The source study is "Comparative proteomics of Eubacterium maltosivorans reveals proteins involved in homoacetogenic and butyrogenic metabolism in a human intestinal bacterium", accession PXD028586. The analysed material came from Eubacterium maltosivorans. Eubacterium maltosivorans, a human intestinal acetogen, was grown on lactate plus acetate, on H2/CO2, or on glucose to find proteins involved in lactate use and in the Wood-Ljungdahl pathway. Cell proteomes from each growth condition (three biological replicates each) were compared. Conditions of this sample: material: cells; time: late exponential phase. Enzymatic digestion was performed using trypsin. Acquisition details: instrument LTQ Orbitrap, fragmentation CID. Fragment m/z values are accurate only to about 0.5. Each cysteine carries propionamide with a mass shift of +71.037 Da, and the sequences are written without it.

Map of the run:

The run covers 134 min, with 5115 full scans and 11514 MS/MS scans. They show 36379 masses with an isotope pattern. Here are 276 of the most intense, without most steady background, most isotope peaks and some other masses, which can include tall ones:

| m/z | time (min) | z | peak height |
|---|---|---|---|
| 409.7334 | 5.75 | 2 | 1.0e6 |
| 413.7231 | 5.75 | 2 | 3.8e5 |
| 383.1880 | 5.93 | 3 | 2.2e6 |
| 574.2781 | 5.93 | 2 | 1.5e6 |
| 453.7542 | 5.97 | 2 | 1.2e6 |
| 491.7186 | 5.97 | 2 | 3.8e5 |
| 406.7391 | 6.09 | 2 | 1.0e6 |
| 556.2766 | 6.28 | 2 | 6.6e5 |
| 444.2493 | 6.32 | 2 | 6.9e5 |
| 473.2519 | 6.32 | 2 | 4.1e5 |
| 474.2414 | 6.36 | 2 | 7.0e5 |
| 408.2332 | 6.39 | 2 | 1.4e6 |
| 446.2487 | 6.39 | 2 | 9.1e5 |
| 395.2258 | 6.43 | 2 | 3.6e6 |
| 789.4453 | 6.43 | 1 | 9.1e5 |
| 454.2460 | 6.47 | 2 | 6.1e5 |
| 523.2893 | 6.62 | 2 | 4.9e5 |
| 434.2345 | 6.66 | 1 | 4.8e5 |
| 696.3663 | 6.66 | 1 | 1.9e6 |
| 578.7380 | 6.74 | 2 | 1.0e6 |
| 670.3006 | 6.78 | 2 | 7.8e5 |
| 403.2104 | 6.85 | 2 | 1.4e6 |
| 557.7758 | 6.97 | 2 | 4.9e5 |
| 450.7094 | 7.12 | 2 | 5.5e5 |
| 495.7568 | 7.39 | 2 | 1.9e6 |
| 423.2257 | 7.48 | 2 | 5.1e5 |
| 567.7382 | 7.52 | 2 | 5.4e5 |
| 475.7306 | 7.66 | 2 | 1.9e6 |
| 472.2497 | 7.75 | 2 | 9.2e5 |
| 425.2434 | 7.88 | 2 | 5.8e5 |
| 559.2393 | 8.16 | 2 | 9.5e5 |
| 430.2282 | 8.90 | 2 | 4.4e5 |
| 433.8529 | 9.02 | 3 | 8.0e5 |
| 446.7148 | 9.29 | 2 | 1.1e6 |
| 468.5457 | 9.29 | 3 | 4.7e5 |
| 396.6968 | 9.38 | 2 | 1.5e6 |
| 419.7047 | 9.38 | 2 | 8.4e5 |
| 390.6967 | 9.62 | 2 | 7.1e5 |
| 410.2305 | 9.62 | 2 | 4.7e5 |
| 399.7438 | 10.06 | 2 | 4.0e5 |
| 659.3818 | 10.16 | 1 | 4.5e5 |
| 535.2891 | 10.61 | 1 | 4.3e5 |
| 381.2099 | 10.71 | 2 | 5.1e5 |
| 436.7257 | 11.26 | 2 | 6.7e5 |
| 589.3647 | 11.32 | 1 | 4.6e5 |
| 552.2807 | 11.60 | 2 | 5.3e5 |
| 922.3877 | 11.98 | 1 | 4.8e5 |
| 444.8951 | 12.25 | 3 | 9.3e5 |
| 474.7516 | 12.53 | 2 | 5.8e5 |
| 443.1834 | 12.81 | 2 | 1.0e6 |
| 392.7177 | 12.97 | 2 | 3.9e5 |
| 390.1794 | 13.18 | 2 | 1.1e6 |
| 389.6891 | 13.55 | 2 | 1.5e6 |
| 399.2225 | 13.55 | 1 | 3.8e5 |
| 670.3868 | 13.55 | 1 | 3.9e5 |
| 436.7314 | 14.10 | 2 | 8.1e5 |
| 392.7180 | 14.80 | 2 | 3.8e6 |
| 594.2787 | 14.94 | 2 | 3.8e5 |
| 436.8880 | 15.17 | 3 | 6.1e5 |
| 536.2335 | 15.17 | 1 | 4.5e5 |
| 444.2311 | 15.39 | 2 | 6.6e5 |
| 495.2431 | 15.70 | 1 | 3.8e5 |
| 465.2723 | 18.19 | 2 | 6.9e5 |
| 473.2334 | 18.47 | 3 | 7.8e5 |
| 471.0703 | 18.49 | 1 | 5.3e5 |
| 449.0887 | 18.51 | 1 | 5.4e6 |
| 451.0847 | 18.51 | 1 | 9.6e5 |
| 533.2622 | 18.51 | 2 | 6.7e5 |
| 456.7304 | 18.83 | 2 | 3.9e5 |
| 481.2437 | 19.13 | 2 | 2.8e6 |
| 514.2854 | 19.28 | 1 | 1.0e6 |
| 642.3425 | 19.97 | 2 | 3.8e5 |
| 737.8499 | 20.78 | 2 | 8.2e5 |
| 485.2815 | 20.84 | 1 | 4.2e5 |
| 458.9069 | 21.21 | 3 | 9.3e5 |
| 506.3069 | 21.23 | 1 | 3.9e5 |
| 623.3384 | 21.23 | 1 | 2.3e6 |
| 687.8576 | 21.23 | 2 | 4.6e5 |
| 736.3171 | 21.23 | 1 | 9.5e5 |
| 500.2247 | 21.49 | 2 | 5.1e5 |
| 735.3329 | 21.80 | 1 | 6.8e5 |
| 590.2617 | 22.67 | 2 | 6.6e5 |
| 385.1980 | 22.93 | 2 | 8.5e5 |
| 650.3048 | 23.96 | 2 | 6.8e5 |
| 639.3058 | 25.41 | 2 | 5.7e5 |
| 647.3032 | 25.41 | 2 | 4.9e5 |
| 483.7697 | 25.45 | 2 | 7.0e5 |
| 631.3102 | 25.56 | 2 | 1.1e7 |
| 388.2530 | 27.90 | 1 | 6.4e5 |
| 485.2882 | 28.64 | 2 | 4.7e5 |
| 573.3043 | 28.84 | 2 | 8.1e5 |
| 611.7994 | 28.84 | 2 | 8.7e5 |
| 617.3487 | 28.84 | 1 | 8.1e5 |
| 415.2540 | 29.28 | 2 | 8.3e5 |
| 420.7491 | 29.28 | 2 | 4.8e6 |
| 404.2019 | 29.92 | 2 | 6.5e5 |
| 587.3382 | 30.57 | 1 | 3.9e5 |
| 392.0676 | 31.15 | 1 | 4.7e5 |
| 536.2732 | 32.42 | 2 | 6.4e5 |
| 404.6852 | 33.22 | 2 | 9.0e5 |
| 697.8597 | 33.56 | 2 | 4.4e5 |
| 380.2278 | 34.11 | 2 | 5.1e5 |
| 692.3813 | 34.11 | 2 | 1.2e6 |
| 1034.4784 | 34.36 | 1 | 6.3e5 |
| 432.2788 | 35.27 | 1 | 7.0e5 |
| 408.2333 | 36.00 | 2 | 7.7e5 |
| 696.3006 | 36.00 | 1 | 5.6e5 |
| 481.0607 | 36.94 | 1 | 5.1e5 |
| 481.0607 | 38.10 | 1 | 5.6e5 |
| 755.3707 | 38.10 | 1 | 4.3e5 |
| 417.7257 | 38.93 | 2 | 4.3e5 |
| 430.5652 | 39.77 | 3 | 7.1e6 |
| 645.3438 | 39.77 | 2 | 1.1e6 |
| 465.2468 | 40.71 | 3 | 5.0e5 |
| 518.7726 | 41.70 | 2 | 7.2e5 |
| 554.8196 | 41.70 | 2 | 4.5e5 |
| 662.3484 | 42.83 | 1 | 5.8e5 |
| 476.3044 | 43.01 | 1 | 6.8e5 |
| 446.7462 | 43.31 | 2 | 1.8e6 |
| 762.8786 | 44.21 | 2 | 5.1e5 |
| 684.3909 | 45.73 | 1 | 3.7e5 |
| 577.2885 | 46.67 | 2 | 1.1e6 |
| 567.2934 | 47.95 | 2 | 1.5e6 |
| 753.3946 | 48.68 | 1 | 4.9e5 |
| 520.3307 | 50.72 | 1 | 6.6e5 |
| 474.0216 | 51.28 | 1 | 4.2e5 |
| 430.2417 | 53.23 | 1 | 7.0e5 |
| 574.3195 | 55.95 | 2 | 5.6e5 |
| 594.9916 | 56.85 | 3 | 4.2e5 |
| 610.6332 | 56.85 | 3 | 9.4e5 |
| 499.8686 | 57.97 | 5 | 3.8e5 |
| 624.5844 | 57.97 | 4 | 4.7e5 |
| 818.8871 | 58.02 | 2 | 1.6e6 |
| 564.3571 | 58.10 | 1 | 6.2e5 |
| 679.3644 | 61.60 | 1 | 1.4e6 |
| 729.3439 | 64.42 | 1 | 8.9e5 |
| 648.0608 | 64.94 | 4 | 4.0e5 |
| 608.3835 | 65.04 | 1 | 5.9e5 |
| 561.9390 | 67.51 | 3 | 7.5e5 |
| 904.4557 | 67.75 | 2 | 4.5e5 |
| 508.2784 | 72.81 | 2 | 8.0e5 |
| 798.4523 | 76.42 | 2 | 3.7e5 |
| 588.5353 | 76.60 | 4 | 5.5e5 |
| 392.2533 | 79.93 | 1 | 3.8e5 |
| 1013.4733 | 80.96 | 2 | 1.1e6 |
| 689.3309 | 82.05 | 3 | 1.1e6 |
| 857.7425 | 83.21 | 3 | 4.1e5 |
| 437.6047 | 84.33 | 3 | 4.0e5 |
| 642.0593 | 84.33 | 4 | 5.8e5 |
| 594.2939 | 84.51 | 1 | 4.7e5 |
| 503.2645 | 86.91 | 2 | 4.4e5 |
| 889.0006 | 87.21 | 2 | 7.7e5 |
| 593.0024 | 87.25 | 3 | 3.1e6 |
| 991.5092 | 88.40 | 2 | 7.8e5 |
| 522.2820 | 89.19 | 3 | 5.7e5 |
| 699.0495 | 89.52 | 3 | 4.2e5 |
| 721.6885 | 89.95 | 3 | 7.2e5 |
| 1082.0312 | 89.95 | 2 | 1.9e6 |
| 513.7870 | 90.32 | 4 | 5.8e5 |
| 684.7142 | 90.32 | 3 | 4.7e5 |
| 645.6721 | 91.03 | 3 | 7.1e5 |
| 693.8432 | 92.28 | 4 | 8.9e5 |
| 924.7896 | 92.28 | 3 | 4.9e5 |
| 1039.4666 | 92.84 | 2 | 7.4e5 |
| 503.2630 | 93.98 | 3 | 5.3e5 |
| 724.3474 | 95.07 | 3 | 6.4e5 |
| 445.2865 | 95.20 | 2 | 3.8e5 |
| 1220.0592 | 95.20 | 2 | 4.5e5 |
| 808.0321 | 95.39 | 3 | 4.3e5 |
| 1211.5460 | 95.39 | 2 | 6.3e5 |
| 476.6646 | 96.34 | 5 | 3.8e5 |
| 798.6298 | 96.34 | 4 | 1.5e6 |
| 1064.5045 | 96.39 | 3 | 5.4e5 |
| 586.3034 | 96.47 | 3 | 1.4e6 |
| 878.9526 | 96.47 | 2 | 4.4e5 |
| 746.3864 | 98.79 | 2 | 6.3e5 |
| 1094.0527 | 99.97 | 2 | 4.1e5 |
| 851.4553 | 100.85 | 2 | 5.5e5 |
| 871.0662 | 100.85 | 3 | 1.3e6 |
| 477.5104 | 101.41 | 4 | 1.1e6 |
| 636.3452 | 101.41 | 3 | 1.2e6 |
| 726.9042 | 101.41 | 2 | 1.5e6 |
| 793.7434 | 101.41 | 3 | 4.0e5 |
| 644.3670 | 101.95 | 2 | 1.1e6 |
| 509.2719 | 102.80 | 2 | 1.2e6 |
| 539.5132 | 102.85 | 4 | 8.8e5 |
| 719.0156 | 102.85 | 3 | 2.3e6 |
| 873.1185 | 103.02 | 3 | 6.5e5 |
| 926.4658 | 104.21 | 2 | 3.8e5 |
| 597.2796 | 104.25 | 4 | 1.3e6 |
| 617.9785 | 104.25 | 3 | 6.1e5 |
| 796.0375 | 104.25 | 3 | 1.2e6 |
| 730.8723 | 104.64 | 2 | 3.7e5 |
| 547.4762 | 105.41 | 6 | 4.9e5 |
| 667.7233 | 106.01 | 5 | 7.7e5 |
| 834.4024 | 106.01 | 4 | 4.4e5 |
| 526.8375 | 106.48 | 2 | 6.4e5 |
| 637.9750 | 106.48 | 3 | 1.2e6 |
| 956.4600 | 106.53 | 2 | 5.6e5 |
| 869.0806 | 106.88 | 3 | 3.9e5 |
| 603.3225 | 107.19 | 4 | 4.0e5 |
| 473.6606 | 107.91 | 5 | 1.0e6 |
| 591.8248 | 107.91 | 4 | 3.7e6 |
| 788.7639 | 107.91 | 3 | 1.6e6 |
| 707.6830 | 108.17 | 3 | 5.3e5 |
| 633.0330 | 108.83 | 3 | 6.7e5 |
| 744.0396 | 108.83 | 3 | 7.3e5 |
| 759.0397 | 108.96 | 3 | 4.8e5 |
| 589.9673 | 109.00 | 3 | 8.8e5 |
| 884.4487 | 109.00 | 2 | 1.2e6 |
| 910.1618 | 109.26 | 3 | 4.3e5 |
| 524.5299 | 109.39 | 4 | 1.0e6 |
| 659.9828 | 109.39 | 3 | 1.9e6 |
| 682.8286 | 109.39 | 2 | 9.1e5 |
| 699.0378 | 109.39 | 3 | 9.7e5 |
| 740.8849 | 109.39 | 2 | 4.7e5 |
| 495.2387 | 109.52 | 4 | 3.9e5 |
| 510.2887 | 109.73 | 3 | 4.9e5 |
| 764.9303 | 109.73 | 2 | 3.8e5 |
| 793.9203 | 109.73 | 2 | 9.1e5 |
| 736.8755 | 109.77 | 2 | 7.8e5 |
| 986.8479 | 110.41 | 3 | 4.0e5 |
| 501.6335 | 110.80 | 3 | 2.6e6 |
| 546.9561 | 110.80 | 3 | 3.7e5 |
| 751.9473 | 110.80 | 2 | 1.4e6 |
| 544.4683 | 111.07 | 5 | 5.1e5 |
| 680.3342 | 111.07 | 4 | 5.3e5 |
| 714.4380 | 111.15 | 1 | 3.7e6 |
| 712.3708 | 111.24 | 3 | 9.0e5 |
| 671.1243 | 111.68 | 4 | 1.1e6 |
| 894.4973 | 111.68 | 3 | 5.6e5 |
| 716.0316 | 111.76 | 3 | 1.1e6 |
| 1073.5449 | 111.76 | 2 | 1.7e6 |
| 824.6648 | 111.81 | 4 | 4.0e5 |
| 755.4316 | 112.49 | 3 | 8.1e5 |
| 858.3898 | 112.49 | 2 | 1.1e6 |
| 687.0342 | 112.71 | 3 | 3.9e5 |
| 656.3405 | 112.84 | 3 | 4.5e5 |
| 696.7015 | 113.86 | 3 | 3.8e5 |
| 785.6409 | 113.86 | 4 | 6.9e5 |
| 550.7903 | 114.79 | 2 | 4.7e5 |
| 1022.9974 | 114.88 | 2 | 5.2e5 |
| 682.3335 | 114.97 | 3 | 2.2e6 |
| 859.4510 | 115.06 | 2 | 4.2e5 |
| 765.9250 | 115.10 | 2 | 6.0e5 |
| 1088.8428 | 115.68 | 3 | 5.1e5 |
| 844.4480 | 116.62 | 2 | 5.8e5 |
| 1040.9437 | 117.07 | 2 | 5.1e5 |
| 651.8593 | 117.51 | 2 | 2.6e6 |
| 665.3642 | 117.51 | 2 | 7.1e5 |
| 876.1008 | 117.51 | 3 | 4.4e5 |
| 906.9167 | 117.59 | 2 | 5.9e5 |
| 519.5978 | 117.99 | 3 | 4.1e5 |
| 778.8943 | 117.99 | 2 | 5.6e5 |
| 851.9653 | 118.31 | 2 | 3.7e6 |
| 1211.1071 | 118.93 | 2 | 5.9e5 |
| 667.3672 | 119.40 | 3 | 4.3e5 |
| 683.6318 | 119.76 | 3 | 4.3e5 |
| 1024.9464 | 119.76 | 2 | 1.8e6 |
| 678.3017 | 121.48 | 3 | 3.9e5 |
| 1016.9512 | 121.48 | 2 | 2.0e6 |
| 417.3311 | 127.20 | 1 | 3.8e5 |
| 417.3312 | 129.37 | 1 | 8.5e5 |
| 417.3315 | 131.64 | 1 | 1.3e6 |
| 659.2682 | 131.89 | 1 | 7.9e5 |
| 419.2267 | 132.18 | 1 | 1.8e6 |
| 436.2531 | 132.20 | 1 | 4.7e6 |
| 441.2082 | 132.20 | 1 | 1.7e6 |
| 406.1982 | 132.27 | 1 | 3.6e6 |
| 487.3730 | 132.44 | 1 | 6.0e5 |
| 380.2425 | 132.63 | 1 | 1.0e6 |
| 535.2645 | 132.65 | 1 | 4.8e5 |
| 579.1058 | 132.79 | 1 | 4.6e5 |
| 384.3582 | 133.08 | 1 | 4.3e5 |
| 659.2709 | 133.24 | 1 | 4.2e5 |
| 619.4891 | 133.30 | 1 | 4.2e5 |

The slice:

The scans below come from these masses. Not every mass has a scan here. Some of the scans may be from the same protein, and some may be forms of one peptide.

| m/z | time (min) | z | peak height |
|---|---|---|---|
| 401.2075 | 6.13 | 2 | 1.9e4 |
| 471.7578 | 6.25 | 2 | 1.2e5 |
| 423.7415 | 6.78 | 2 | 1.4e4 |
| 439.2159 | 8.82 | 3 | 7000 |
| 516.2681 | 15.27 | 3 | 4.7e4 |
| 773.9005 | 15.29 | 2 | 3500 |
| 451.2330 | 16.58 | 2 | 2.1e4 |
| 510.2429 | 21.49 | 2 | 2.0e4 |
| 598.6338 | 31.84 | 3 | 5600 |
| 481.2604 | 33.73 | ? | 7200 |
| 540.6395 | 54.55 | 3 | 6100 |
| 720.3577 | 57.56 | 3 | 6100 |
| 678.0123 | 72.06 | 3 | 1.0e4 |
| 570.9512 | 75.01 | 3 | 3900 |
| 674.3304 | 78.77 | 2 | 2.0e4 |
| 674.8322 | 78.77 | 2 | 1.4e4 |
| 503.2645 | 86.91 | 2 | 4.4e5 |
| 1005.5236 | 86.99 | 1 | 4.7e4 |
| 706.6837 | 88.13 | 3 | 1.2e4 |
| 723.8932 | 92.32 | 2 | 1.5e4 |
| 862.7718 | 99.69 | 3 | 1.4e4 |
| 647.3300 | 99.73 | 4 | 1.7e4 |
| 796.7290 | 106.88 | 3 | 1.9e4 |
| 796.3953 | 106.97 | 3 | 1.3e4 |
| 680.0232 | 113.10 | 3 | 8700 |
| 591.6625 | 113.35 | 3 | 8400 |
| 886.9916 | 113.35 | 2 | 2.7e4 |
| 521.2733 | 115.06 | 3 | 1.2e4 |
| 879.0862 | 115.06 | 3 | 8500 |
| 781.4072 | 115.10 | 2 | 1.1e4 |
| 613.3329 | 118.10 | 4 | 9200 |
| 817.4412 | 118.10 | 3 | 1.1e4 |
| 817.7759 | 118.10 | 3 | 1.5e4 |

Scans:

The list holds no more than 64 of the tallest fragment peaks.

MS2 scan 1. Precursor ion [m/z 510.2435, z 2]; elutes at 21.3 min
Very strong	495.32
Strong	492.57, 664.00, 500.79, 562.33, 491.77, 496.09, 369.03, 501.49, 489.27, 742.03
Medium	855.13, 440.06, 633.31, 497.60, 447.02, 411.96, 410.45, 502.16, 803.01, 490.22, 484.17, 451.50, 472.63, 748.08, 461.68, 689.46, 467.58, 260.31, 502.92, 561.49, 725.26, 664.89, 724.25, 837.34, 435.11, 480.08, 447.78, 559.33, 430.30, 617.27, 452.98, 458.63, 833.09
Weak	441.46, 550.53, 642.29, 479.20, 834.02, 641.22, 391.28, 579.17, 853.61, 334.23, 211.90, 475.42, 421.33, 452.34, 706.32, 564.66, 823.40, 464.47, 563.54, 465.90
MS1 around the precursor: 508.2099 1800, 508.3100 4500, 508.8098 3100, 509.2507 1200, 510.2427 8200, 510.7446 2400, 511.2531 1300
Candidates, best first:
#1 EAADAGNMLK	near certain
Protein: 2,3-bisphosphoglycerate-dependent phosphoglycerate mutase (gpmA, A0A4P9CF67)
Annotated peaks: 500.79 (precursor-H2O^2+) | 562.33 (y5) | 369.03 (b4-H2O) | 440.06 (b5-H2O) | 633.31 (y6) | 410.45 (y8^2+) | 260.31 (y2) | 391.28 (y3)

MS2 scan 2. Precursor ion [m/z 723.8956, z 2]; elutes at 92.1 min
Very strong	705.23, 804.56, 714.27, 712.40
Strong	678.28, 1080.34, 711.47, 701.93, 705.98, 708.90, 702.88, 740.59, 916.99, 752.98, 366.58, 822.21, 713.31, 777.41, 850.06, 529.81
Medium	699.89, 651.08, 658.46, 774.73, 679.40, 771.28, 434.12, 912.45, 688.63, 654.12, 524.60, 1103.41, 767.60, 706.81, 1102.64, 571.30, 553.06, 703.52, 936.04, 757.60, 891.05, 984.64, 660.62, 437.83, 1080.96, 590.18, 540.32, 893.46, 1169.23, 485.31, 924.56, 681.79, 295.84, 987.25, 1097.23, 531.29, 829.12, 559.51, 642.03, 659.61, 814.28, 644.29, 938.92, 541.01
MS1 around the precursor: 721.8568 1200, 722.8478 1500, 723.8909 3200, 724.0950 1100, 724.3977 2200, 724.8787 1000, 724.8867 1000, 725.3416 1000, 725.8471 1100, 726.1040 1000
Candidates, best first:
#1 [Gln->pyro-Glu]-QALAYITKDDVVK	very likely
Protein: Large ribosomal subunit protein bL17 (rplQ, A0A4P9C891)
Annotated peaks: 804.56 (y7) | 1080.34 (y9) | 295.84 (b3) | 987.25 (b9)

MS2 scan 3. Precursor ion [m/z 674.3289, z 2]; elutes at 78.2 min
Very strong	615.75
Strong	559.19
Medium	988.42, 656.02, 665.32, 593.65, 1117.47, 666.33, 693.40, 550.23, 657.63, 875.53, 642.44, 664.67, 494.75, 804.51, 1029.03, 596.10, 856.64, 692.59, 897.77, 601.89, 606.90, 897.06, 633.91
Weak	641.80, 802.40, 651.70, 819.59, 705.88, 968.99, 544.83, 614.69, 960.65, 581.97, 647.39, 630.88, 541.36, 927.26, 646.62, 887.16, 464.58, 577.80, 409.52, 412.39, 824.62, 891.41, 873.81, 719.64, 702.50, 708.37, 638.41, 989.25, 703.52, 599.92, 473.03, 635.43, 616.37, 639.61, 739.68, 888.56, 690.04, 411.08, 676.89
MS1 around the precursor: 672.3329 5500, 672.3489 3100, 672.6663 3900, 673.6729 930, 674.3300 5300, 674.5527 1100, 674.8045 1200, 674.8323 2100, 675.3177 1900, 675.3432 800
Candidates, best first:
#1 RGDGAEM[Oxidation]AAIELV	very likely
Protein: Large ribosomal subunit protein bL17 (rplQ, A0A4P9C891)
Annotated peaks: 615.75 (y6) | 559.19 (b11^2+ or y11-H2O^2+) | 988.42 (b10) | 665.32 (precursor-H2O^2+) | 1117.47 (b11) | 875.53 (b9) | 804.51 (b8) | 989.25 (b10 isotope)

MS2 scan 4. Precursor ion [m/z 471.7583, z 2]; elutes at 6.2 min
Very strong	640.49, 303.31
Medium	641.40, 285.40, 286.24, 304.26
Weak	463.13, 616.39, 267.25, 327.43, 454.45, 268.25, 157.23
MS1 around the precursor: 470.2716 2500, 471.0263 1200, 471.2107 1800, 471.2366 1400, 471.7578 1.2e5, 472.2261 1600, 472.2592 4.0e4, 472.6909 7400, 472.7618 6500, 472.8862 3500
Candidates, best first:
#1 LGRPTDQR	very likely
Protein: Large ribosomal subunit protein bL17 (rplQ, A0A4P9C891)
Annotated peaks: 640.49 (b6) | 303.31 (y2) | 641.40 (b6 isotope) | 285.40 (y2-H2O) | 463.13 (precursor-H2O^2+) | 616.39 (y5) | 327.43 (b3) | 157.23 (y1-H2O)

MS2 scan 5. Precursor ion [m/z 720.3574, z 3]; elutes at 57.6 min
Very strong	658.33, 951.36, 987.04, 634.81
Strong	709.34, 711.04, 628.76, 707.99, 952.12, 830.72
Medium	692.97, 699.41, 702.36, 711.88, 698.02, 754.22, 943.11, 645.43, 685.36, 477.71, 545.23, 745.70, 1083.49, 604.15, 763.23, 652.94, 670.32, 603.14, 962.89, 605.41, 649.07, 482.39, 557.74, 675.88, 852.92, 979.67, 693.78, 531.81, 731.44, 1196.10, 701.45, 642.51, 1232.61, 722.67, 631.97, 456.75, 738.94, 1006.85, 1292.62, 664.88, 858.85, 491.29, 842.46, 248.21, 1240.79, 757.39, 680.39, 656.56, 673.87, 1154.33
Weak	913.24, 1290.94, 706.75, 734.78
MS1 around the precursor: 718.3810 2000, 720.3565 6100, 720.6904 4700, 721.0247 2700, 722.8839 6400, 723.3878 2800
Candidates, best first:
#1 SVAPVEDVKGEAGTNAGGMLEK	very likely
Protein: Diol dehydratase reactivase subunit alpha (CPZ25_010705, A0A4P9CAF4)
Annotated peaks: 658.33 (y20^3+) | 951.36 (y19^2+) | 987.04 (y20^2+) | 634.81 (y19^3+) | 763.23 (b16^2+) | 731.44 (y15^2+) | 1006.85 (b21^2+) | 680.39 (b7-H2O)

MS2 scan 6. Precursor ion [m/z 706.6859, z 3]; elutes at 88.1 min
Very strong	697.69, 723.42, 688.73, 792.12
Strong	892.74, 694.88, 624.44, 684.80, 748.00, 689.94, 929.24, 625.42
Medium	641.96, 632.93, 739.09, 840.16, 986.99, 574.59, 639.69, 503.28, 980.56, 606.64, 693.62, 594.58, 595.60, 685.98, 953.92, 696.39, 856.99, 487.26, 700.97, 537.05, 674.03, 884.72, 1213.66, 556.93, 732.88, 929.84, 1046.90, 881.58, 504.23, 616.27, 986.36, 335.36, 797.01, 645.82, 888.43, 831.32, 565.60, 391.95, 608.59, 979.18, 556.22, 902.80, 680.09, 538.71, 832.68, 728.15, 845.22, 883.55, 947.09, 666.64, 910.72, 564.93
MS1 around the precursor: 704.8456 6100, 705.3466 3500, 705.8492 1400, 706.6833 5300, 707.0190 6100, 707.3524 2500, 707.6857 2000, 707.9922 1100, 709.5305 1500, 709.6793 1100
Candidates, best first:
#1 YTDGKPEFLSSGIVSTTGMK	very likely
Protein: Diol dehydratase reactivase subunit alpha (CPZ25_010705, A0A4P9CAF4)
Annotated peaks: 723.42 (y7) | 892.74 (b17^2+) | 624.44 (y6) | 748.00 (b14^2+) | 641.96 (b12^2+) | 739.09 (b14-H2O^2+) | 980.56 (y10) | 700.97 (precursor-H2O^3+) | 986.36 (b19^2+) | 335.36 (y3)

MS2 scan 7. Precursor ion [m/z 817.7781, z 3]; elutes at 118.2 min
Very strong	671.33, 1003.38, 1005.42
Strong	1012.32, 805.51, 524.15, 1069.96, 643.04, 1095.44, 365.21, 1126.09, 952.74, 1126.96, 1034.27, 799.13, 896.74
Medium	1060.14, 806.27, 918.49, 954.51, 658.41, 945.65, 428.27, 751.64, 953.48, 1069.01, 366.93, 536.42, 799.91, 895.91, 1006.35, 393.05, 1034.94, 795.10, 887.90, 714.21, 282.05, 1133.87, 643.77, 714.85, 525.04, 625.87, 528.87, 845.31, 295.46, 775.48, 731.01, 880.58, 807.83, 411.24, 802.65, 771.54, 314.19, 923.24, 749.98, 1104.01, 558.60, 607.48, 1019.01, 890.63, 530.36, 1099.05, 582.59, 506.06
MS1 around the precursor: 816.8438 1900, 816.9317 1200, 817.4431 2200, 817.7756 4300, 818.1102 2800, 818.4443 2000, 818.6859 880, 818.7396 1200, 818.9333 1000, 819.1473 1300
Candidates, best first:
#1 QALAYITKDDVVKSLFDDIAPK as its M+1 isotope	near certain
Protein: Large ribosomal subunit protein bL17 (rplQ, A0A4P9C891)
Annotated peaks: 1005.42 (y9) | 1012.32 (b18^2+) | 805.51 (y7) | 1069.96 (y19^2+) | 1126.09 (y20^2+) | 952.74 (y17^2+) | 1034.27 (y18^2+) | 918.49 (y8) | 954.51 (b17^2+) | 658.41 (y6) | 428.27 (y4) | 895.91 (y16^2+) | 1006.35 (y9 isotope) | 845.31 (y15^2+) | 411.24 (y4-NH3) | 1104.01 (b20^2+) | 530.36 (b5-NH3)

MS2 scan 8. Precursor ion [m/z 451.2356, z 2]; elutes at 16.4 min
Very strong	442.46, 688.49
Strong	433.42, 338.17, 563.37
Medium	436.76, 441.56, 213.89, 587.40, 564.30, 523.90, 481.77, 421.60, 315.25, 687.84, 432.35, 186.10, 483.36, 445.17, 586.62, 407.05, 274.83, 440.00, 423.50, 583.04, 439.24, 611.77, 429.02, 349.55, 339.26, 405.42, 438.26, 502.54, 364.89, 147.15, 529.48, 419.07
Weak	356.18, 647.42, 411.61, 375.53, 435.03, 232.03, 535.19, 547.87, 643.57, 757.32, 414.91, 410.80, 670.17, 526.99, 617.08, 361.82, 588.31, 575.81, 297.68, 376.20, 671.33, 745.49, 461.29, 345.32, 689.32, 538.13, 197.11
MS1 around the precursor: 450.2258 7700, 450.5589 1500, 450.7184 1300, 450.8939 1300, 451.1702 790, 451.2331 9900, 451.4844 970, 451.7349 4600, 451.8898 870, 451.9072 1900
Candidates, best first:
#1 NVTPDDIK	very likely
Protein: Phenylacetate-coenzyme A ligase (CPZ25_016755, A0A4P9CBC2)
Annotated peaks: 442.46 (precursor-H2O^2+) | 688.49 (y6) | 587.40 (y5) | 315.25 (b3) | 186.10 (a2) | 147.15 (y1) | 588.31 (y5 isotope) | 689.32 (y6 isotope) | 197.11 (b2-NH3)

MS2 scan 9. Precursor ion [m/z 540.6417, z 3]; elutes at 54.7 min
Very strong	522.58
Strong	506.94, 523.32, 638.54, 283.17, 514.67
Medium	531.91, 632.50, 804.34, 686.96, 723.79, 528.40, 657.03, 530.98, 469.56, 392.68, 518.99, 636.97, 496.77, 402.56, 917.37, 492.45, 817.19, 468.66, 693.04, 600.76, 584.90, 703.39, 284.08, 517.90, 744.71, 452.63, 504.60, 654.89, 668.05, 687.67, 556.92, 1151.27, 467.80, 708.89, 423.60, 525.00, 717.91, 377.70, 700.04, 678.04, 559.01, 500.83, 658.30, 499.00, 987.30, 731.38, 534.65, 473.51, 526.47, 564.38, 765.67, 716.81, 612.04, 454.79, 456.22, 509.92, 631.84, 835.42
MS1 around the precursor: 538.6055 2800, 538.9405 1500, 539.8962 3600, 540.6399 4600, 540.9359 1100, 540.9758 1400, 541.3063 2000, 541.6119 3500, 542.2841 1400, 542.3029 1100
Candidates, best first:
#1 RQALAYITKDDVVK	near certain
Protein: Large ribosomal subunit protein bL17 (rplQ, A0A4P9C891)
Annotated peaks: 523.32 (b9^2+) | 638.54 (b11^2+) | 804.34 (y7) | 402.56 (y7^2+) | 917.37 (b8 or y8) | 703.39 (y6 or b6) | 687.67 (b12^2+) | 534.65 (precursor-H2O^3+)

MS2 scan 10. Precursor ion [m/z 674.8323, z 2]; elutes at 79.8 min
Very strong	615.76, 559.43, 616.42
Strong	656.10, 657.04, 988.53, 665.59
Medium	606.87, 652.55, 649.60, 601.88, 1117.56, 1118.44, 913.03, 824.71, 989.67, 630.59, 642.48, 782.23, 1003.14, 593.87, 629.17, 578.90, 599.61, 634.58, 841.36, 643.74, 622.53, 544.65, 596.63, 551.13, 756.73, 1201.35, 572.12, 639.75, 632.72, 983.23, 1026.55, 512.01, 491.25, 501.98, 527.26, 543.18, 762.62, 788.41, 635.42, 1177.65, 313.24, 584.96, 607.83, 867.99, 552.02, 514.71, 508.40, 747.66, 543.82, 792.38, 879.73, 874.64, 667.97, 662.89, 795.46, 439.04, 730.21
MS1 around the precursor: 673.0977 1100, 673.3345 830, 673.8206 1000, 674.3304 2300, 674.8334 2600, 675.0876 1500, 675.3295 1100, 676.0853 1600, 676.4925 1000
Candidates, best first: not identified

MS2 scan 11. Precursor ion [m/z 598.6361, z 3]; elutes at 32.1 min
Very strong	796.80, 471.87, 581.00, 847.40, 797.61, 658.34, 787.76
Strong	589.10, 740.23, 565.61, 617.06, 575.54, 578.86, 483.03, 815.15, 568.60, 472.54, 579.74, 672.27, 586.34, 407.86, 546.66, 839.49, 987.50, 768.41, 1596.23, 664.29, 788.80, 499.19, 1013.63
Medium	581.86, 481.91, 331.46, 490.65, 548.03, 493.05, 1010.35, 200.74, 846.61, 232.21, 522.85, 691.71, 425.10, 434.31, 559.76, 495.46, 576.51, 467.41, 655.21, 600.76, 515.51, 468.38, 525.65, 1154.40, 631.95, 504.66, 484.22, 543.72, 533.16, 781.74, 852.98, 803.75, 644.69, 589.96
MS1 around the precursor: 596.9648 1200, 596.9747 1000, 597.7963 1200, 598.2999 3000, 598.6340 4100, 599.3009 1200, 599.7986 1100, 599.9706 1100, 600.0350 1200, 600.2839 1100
Candidates, best first:
#1 VTDYGTVDKPPKMEGR as its M+1 isotope	likely
Protein: Translation initiation factor IF-3 (infC, A0A4P9C753), if the peptide is right
Annotated peaks: 796.80 (y14^2+) | 471.87 (y8^2+) | 847.40 (y15^2+) | 658.34 (y12^2+) | 565.61 (y15^3+) | 578.86 (y10^2+) | 407.86 (y7^2+) | 490.65 (b9^2+) | 232.21 (y2) | 781.74 (b14^2+)

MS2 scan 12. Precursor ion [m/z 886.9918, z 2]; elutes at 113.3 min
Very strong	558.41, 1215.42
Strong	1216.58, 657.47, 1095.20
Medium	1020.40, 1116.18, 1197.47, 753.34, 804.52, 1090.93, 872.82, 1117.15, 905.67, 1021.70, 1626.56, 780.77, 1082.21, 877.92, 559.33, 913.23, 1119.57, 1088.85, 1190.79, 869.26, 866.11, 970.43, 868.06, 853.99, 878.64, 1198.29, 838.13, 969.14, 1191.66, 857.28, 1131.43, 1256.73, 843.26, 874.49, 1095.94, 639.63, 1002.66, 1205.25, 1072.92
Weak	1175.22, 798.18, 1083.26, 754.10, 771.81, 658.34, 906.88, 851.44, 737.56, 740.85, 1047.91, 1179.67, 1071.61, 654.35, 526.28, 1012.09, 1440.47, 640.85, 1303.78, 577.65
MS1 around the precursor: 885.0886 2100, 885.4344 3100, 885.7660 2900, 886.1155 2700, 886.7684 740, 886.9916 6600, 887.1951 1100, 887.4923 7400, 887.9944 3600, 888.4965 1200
Candidates, best first:
#1 IQDLLAVDTFVPQSVK	near certain
Protein: Diol dehydratase reactivase subunit alpha (CPZ25_010705, A0A4P9CAF4)
Annotated peaks: 558.41 (y5) | 1215.42 (b11) | 1216.58 (b11 isotope) | 657.47 (y6) | 1020.40 (y9) | 1197.47 (b11-H2O) | 753.34 (b7) | 804.52 (y7) | 905.67 (y8) | 877.92 (precursor-H2O^2+) | 559.33 (y5 isotope) | 1119.57 (y10) | 1190.79 (y11) | 1198.29 (b11-H2O isotope) | 1191.66 (y11 isotope) | 658.34 (y6 isotope) | 851.44 (b8-NH3) | 654.35 (b6) | 1303.78 (y12)

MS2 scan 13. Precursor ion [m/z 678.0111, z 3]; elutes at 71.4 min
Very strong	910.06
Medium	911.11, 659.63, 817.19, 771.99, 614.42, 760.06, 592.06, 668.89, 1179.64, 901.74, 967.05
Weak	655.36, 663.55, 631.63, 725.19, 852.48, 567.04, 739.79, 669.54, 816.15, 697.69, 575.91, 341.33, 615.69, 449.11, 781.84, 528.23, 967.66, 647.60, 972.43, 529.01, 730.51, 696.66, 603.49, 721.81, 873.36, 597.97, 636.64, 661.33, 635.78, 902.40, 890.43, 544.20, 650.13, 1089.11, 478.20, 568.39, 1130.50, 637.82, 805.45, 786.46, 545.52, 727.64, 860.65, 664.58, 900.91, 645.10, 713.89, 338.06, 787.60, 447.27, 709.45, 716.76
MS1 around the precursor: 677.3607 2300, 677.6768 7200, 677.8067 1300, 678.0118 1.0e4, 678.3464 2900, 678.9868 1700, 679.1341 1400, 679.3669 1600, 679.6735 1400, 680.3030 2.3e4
Candidates, best first:
#1 VIDANGEMLGVMPTKEAQK as its M+1 isotope	long shot
Protein: Translation initiation factor IF-3 (infC, A0A4P9C753), if the peptide is right
Annotated peaks: 910.06 (y17^2+) | 817.19 (y15^2+) | 852.48 (y16^2+) | 603.49 (y5)

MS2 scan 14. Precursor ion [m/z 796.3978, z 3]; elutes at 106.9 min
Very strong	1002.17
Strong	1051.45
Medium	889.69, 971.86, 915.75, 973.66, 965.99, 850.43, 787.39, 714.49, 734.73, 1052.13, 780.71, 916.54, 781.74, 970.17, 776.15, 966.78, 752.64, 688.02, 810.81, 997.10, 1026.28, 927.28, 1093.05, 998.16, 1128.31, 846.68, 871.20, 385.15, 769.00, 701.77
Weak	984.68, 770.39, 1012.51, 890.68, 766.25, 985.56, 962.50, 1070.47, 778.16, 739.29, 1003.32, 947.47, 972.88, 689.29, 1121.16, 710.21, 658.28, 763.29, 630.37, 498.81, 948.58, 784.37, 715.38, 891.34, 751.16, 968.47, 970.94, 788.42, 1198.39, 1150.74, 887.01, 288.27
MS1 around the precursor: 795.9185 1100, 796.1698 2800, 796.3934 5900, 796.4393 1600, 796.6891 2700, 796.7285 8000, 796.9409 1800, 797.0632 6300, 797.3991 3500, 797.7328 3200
Candidates, best first:
#1 ADVVGDMVNVQGLADAEDEAKLK	very likely
Protein: FprA family A-type flavoprotein (CPZ25_007960, A0A4P9C991)
Annotated peaks: 1002.17 (y19^2+) | 1051.45 (y20^2+) | 915.75 (y17^2+) | 973.66 (y18^2+) | 850.43 (y16^2+) | 787.39 (b8) | 385.15 (b4) | 1121.16 (b22^2+) | 630.37 (y12^2+) | 788.42 (b8 isotope)

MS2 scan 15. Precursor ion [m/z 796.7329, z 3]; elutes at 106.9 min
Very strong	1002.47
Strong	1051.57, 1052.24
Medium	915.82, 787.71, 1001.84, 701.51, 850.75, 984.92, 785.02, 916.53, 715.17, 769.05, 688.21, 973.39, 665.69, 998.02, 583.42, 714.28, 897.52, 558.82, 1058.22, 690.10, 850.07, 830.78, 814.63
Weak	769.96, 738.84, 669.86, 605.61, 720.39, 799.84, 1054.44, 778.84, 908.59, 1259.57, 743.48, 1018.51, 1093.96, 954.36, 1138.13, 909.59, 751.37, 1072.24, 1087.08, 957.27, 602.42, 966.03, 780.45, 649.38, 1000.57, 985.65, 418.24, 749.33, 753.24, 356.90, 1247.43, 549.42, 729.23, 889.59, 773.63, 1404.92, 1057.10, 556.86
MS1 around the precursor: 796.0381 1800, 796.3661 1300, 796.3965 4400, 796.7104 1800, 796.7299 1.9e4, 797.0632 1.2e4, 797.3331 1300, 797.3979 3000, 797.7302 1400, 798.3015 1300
Candidates, best first:
#1 ADVVGDMVNVQGLADAEDEAKLK as its M+1 isotope	very likely
Protein: FprA family A-type flavoprotein (CPZ25_007960, A0A4P9C991)
Annotated peaks: 1002.47 (y19^2+) | 1051.57 (y20^2+) | 915.82 (y17^2+) | 787.71 (b8) | 701.51 (y20^3+) | 850.75 (y16^2+) | 688.21 (b7) | 1259.57 (y12) | 1018.51 (y9)

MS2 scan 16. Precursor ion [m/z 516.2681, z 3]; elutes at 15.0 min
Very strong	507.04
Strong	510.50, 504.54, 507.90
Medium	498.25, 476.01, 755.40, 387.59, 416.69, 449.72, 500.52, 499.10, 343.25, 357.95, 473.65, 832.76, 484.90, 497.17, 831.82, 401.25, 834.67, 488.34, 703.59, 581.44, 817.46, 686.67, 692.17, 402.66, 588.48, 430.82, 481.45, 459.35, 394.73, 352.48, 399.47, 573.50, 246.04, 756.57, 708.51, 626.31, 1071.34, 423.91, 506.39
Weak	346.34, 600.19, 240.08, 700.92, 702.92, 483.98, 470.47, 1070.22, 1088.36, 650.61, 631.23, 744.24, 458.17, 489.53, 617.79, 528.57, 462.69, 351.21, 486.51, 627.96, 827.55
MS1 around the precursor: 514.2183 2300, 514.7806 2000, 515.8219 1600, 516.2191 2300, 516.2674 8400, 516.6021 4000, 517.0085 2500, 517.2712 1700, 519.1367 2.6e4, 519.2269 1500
Candidates, best first:
#1 EGVTKEEADEIKAK	near certain
Protein: Large ribosomal subunit protein bL12 (rplL, A0A4V1GMH2)
Annotated peaks: 510.50 (precursor-H2O^3+) | 498.25 (b5-NH3) | 755.40 (b7-H2O) | 473.65 (y13^3+) | 497.17 (b5-H2O) | 703.59 (y6) | 588.48 (y5) | 459.35 (y4) | 756.57 (b7-H2O isotope) | 626.31 (b6-H2O) | 346.34 (y3) | 1088.36 (b10)

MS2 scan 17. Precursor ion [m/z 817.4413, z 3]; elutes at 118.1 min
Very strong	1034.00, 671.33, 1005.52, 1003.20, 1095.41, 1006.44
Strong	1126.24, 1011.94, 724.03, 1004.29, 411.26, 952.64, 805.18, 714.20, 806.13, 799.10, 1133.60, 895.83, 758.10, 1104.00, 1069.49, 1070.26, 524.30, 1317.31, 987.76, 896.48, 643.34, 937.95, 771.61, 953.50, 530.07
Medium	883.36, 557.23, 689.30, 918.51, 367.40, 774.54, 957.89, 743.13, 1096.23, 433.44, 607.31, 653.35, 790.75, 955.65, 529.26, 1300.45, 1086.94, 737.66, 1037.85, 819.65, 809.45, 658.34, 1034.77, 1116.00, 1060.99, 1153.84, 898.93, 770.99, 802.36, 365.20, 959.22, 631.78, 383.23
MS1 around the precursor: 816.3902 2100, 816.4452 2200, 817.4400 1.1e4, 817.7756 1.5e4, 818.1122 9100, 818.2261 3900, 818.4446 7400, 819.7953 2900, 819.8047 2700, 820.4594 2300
Candidates, best first:
#1 QALAYITKDDVVKSLFDDIAPK	near certain
Protein: Large ribosomal subunit protein bL17 (rplQ, A0A4P9C891)
Annotated peaks: 1034.00 (y18^2+) | 1005.52 (y9) | 1006.44 (y9 isotope) | 1126.24 (y20^2+) | 1011.94 (b18^2+) | 724.03 (y13^2+) | 952.64 (y17^2+) | 805.18 (y7) | 1133.60 (y10) | 895.83 (y16^2+) | 1104.00 (b20^2+) | 1069.49 (y19^2+) | 530.07 (b5-NH3) | 918.51 (y8) | 743.13 (b7-H2O) | 658.34 (y6)

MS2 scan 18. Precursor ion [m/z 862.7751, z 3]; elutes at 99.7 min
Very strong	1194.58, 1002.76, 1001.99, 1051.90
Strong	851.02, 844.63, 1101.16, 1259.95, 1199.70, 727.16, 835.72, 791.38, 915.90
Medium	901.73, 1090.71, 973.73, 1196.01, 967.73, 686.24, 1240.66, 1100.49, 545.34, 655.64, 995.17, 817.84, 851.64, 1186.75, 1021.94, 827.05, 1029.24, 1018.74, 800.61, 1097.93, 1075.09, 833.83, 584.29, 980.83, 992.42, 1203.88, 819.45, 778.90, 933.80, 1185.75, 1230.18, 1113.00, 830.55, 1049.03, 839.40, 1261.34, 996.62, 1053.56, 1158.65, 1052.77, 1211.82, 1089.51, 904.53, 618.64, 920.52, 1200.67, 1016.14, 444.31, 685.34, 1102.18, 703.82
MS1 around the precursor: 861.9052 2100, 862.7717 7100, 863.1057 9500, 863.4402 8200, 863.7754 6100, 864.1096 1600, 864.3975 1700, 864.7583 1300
Relative to scan 14, the neutral mass is about 199.13 Da heavier. Shared peaks include that scan's y18^2+, y19^2+ and y20^2+. Shifted by that mass: scan 14's b4 to 584.29 (b6 here).
Candidates, best first:
#1 AKADVVGDMVNVQGLADAEDEAKLK	near certain
Protein: FprA family A-type flavoprotein (CPZ25_007960, A0A4P9C991)
Annotated peaks: 1194.58 (y23^2+) | 1001.99 (y19^2+) | 1051.90 (y20^2+) | 1101.16 (y21^2+) | 1259.95 (y12) | 1199.70 (b12) | 973.73 (y18^2+) | 1100.49 (b11 or b22^2+) | 1018.74 (y9) | 584.29 (b6) | 1158.65 (y22^2+) | 1089.51 (y10) | 1200.67 (b12 isotope) | 444.31 (b9^2+)

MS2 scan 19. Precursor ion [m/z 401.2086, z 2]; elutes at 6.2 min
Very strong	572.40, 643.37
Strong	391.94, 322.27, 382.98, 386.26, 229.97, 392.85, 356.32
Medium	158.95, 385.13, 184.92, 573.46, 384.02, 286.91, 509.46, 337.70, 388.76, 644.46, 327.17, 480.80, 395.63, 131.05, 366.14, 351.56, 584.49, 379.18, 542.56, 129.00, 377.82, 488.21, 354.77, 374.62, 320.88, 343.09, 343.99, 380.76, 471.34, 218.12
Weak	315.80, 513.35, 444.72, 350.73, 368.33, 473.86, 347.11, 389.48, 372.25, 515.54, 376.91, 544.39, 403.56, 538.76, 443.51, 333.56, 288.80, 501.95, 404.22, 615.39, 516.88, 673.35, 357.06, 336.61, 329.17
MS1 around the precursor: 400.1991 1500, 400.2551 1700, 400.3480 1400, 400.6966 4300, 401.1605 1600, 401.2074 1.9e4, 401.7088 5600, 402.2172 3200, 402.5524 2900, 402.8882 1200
Candidates, best first:
#1 SAAPGGDVK	very likely
Protein: Large ribosomal subunit protein uL14 (rplN, A0A4P9C879)
Annotated peaks: 572.40 (y6) | 643.37 (y7) | 391.94 (precursor-H2O^2+) | 322.27 (y7^2+) | 229.97 (b3) | 158.95 (b2) | 573.46 (y6 isotope) | 286.91 (y6^2+) | 644.46 (y7 isotope) | 327.17 (b4) | 131.05 (a2) | 366.14 (b5-H2O)

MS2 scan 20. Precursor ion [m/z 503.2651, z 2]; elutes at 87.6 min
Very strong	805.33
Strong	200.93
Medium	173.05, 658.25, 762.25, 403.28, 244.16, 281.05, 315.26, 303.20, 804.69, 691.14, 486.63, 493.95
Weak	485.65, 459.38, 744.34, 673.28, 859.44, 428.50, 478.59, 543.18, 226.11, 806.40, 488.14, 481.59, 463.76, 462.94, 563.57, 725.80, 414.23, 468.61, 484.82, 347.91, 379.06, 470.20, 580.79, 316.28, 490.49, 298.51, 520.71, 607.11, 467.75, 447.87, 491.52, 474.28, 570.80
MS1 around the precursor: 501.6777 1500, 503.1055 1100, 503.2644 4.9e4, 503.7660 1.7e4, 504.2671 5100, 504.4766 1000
Candidates, best first:
#1 SLFDDIAPK	near certain
Protein: Large ribosomal subunit protein bL17 (rplQ, A0A4P9C891)
Annotated peaks: 805.33 (y7) | 200.93 (b2) | 173.05 (a2) | 658.25 (y6) | 762.25 (b7) | 403.28 (y7^2+) | 244.16 (y2) | 315.26 (y3) | 691.14 (b6) | 744.34 (b7-H2O) | 673.28 (b6-H2O) | 859.44 (b8) | 806.40 (y7 isotope)

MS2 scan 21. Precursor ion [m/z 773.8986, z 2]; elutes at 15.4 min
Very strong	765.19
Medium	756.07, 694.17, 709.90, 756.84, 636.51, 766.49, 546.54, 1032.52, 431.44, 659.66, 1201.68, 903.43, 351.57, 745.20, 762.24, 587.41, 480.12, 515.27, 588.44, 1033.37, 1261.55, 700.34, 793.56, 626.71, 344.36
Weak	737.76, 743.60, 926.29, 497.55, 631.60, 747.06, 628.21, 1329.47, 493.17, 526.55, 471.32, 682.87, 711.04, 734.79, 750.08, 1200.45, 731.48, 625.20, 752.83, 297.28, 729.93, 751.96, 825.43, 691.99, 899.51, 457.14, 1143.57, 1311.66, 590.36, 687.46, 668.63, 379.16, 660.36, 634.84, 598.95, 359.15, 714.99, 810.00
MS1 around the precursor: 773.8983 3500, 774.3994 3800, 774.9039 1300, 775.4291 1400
Candidates, best first:
#1 EGVTKEEADEIKAK	very likely
Protein: Large ribosomal subunit protein bL12 (rplL, A0A4V1GMH2)
Annotated peaks: 765.19 (precursor-H2O^2+) | 1032.52 (y9) | 1201.68 (b11) | 903.43 (y8) | 515.27 (b5) | 1033.37 (y9 isotope) | 1261.55 (y11) | 1143.57 (y10-NH3) | 1311.66 (b12-H2O) | 359.15 (a4)

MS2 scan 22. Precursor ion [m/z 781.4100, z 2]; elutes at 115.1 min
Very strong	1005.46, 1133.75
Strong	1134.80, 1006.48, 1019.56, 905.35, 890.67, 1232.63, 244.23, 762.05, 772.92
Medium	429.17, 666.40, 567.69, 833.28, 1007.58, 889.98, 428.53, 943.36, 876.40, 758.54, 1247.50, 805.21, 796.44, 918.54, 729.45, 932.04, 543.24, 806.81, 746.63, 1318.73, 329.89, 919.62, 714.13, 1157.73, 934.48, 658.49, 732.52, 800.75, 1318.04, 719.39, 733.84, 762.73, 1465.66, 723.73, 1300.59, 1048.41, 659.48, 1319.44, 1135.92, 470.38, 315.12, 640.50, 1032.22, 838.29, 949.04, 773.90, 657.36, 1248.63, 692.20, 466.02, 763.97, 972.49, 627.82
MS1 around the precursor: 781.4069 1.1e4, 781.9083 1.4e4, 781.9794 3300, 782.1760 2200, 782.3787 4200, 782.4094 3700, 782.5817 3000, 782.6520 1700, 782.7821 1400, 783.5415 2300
Relative to scan 20, this peptide measures about 556.29 Da heavier. Recurring here: that scan's y2, y3, y6 and y7. Moved by the same mass: that scan's b6 to 1247.50 (b11 here), b7 to 1318.73 (b12 here).
Candidates, best first:
#1 DDVVKSLFDDIAPK	near certain
Protein: Large ribosomal subunit protein bL17 (rplQ, A0A4P9C891)
Annotated peaks: 1005.46 (y9) | 1133.75 (y10) | 1134.80 (y10 isotope) | 1006.48 (y9 isotope) | 1019.56 (b9) | 1232.63 (y11) | 244.23 (y2) | 429.17 (b4) | 666.40 (y12^2+) | 428.53 (y4) | 1247.50 (b11) | 805.21 (y7) | 918.54 (y8) | 543.24 (y5) | 1318.73 (b12) | 658.49 (y6) | 1300.59 (b12-H2O) | 315.12 (y3) | 1248.63 (b11 isotope)

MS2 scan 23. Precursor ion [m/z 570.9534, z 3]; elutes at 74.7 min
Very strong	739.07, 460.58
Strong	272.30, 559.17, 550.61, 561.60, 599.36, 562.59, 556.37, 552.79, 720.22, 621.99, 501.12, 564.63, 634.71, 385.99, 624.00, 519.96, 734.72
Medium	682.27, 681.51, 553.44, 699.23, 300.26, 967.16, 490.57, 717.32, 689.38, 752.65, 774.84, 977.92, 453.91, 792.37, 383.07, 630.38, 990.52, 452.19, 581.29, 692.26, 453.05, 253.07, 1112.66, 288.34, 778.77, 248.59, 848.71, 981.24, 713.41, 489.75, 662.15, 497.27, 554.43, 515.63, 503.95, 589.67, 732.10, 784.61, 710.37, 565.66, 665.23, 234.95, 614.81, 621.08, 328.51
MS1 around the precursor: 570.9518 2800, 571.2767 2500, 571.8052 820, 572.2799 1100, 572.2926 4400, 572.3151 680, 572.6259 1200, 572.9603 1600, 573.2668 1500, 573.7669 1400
Candidates, best first:
#1 SFDVRPPALEPDDPR	very likely
Protein: 2,3-bisphosphoglycerate-dependent phosphoglycerate mutase (gpmA, A0A4P9CF67)
Annotated peaks: 739.07 (y13^2+) | 272.30 (y2) | 599.36 (y5) | 720.22 (b13^2+) | 681.51 (y12^2+) | 300.26 (y5^2+) | 581.29 (y5-H2O) | 1112.66 (b10) | 710.37 (y6-H2O) | 234.95 (b2)

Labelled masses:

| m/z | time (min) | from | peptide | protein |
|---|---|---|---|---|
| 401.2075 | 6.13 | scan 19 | SAAPGGDVK | rplN |
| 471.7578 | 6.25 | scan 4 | LGRPTDQR | rplQ |
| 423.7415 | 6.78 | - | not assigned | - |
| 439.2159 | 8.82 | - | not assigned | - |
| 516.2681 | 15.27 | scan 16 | EGVTKEEADEIKAK | rplL |
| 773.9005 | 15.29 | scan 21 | EGVTKEEADEIKAK | rplL |
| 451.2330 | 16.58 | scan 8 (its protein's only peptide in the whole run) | NVTPDDIK | Phenylacetate-coenzyme A ligase (A0A4P9CBC2) (rests on one peptide) |
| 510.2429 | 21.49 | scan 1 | EAADAGNMLK | gpmA |
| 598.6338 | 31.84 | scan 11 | VTDYGTVDKPPKMEGR as its M+1 isotope (uncertain) | infC, if the peptide is right |
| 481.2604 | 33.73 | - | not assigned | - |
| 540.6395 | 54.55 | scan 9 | RQALAYITKDDVVK | rplQ |
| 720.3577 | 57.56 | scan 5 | SVAPVEDVKGEAGTNAGGMLEK | Diol dehydratase reactivase subunit alpha (A0A4P9CAF4) |
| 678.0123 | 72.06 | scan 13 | VIDANGEMLGVMPTKEAQK as its M+1 isotope (only a guess) | infC, if the peptide is right |
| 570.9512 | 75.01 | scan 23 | SFDVRPPALEPDDPR | gpmA |
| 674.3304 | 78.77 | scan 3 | RGDGAEM[Oxidation]AAIELV | rplQ |
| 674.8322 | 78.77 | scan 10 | not assigned | - |
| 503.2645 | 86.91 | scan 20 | SLFDDIAPK | rplQ |
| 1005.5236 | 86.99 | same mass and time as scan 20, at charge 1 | SLFDDIAPK | rplQ |
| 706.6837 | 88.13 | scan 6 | YTDGKPEFLSSGIVSTTGMK | Diol dehydratase reactivase subunit alpha (A0A4P9CAF4) |
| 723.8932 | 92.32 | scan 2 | [Gln->pyro-Glu]-QALAYITKDDVVK | rplQ |
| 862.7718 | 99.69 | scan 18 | AKADVVGDMVNVQGLADAEDEAKLK | FprA family A-type flavoprotein (A0A4P9C991) |
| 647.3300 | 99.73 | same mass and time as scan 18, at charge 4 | AKADVVGDMVNVQGLADAEDEAKLK | FprA family A-type flavoprotein (A0A4P9C991) |
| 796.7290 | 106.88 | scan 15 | ADVVGDMVNVQGLADAEDEAKLK as its M+1 isotope | FprA family A-type flavoprotein (A0A4P9C991) |
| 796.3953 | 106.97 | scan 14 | ADVVGDMVNVQGLADAEDEAKLK | FprA family A-type flavoprotein (A0A4P9C991) |
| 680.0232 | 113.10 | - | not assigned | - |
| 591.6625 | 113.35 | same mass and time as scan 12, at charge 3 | IQDLLAVDTFVPQSVK | Diol dehydratase reactivase subunit alpha (A0A4P9CAF4) |
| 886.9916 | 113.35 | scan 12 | IQDLLAVDTFVPQSVK | Diol dehydratase reactivase subunit alpha (A0A4P9CAF4) |
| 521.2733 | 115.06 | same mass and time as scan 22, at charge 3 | DDVVKSLFDDIAPK | rplQ |
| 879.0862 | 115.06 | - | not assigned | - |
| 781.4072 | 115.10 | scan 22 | DDVVKSLFDDIAPK | rplQ |
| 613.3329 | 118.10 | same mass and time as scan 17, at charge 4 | QALAYITKDDVVKSLFDDIAPK | rplQ |
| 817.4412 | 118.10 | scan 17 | QALAYITKDDVVKSLFDDIAPK | rplQ |
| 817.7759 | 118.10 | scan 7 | QALAYITKDDVVKSLFDDIAPK as its M+1 isotope | rplQ |

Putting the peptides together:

- Scans 1 and 23: 2 peptides of 2,3-bisphosphoglycerate-dependent phosphoglycerate mutase (gpmA, A0A4P9CF67). These scans cover residues 34-43 and 115-129 of its 247 residues.
- Scans 2, 3, 4, 7, 9, 17, 20 and 22: 7 peptides of Large ribosomal subunit protein bL17 (rplQ, A0A4P9C891). These scans cover residues 7-14, 61-83 and 101-113 of its 113 residues.
- Scans 5, 6 and 12: 3 peptides of Diol dehydratase reactivase subunit alpha (CPZ25_010705, A0A4P9CAF4). These scans cover residues 20-39, 288-309 and 327-342 of its 604 residues.
- Scans 14, 15 and 18: 2 peptides of FprA family A-type flavoprotein (CPZ25_007960, A0A4P9C991). These scans cover residues 360-384 of its 395 residues.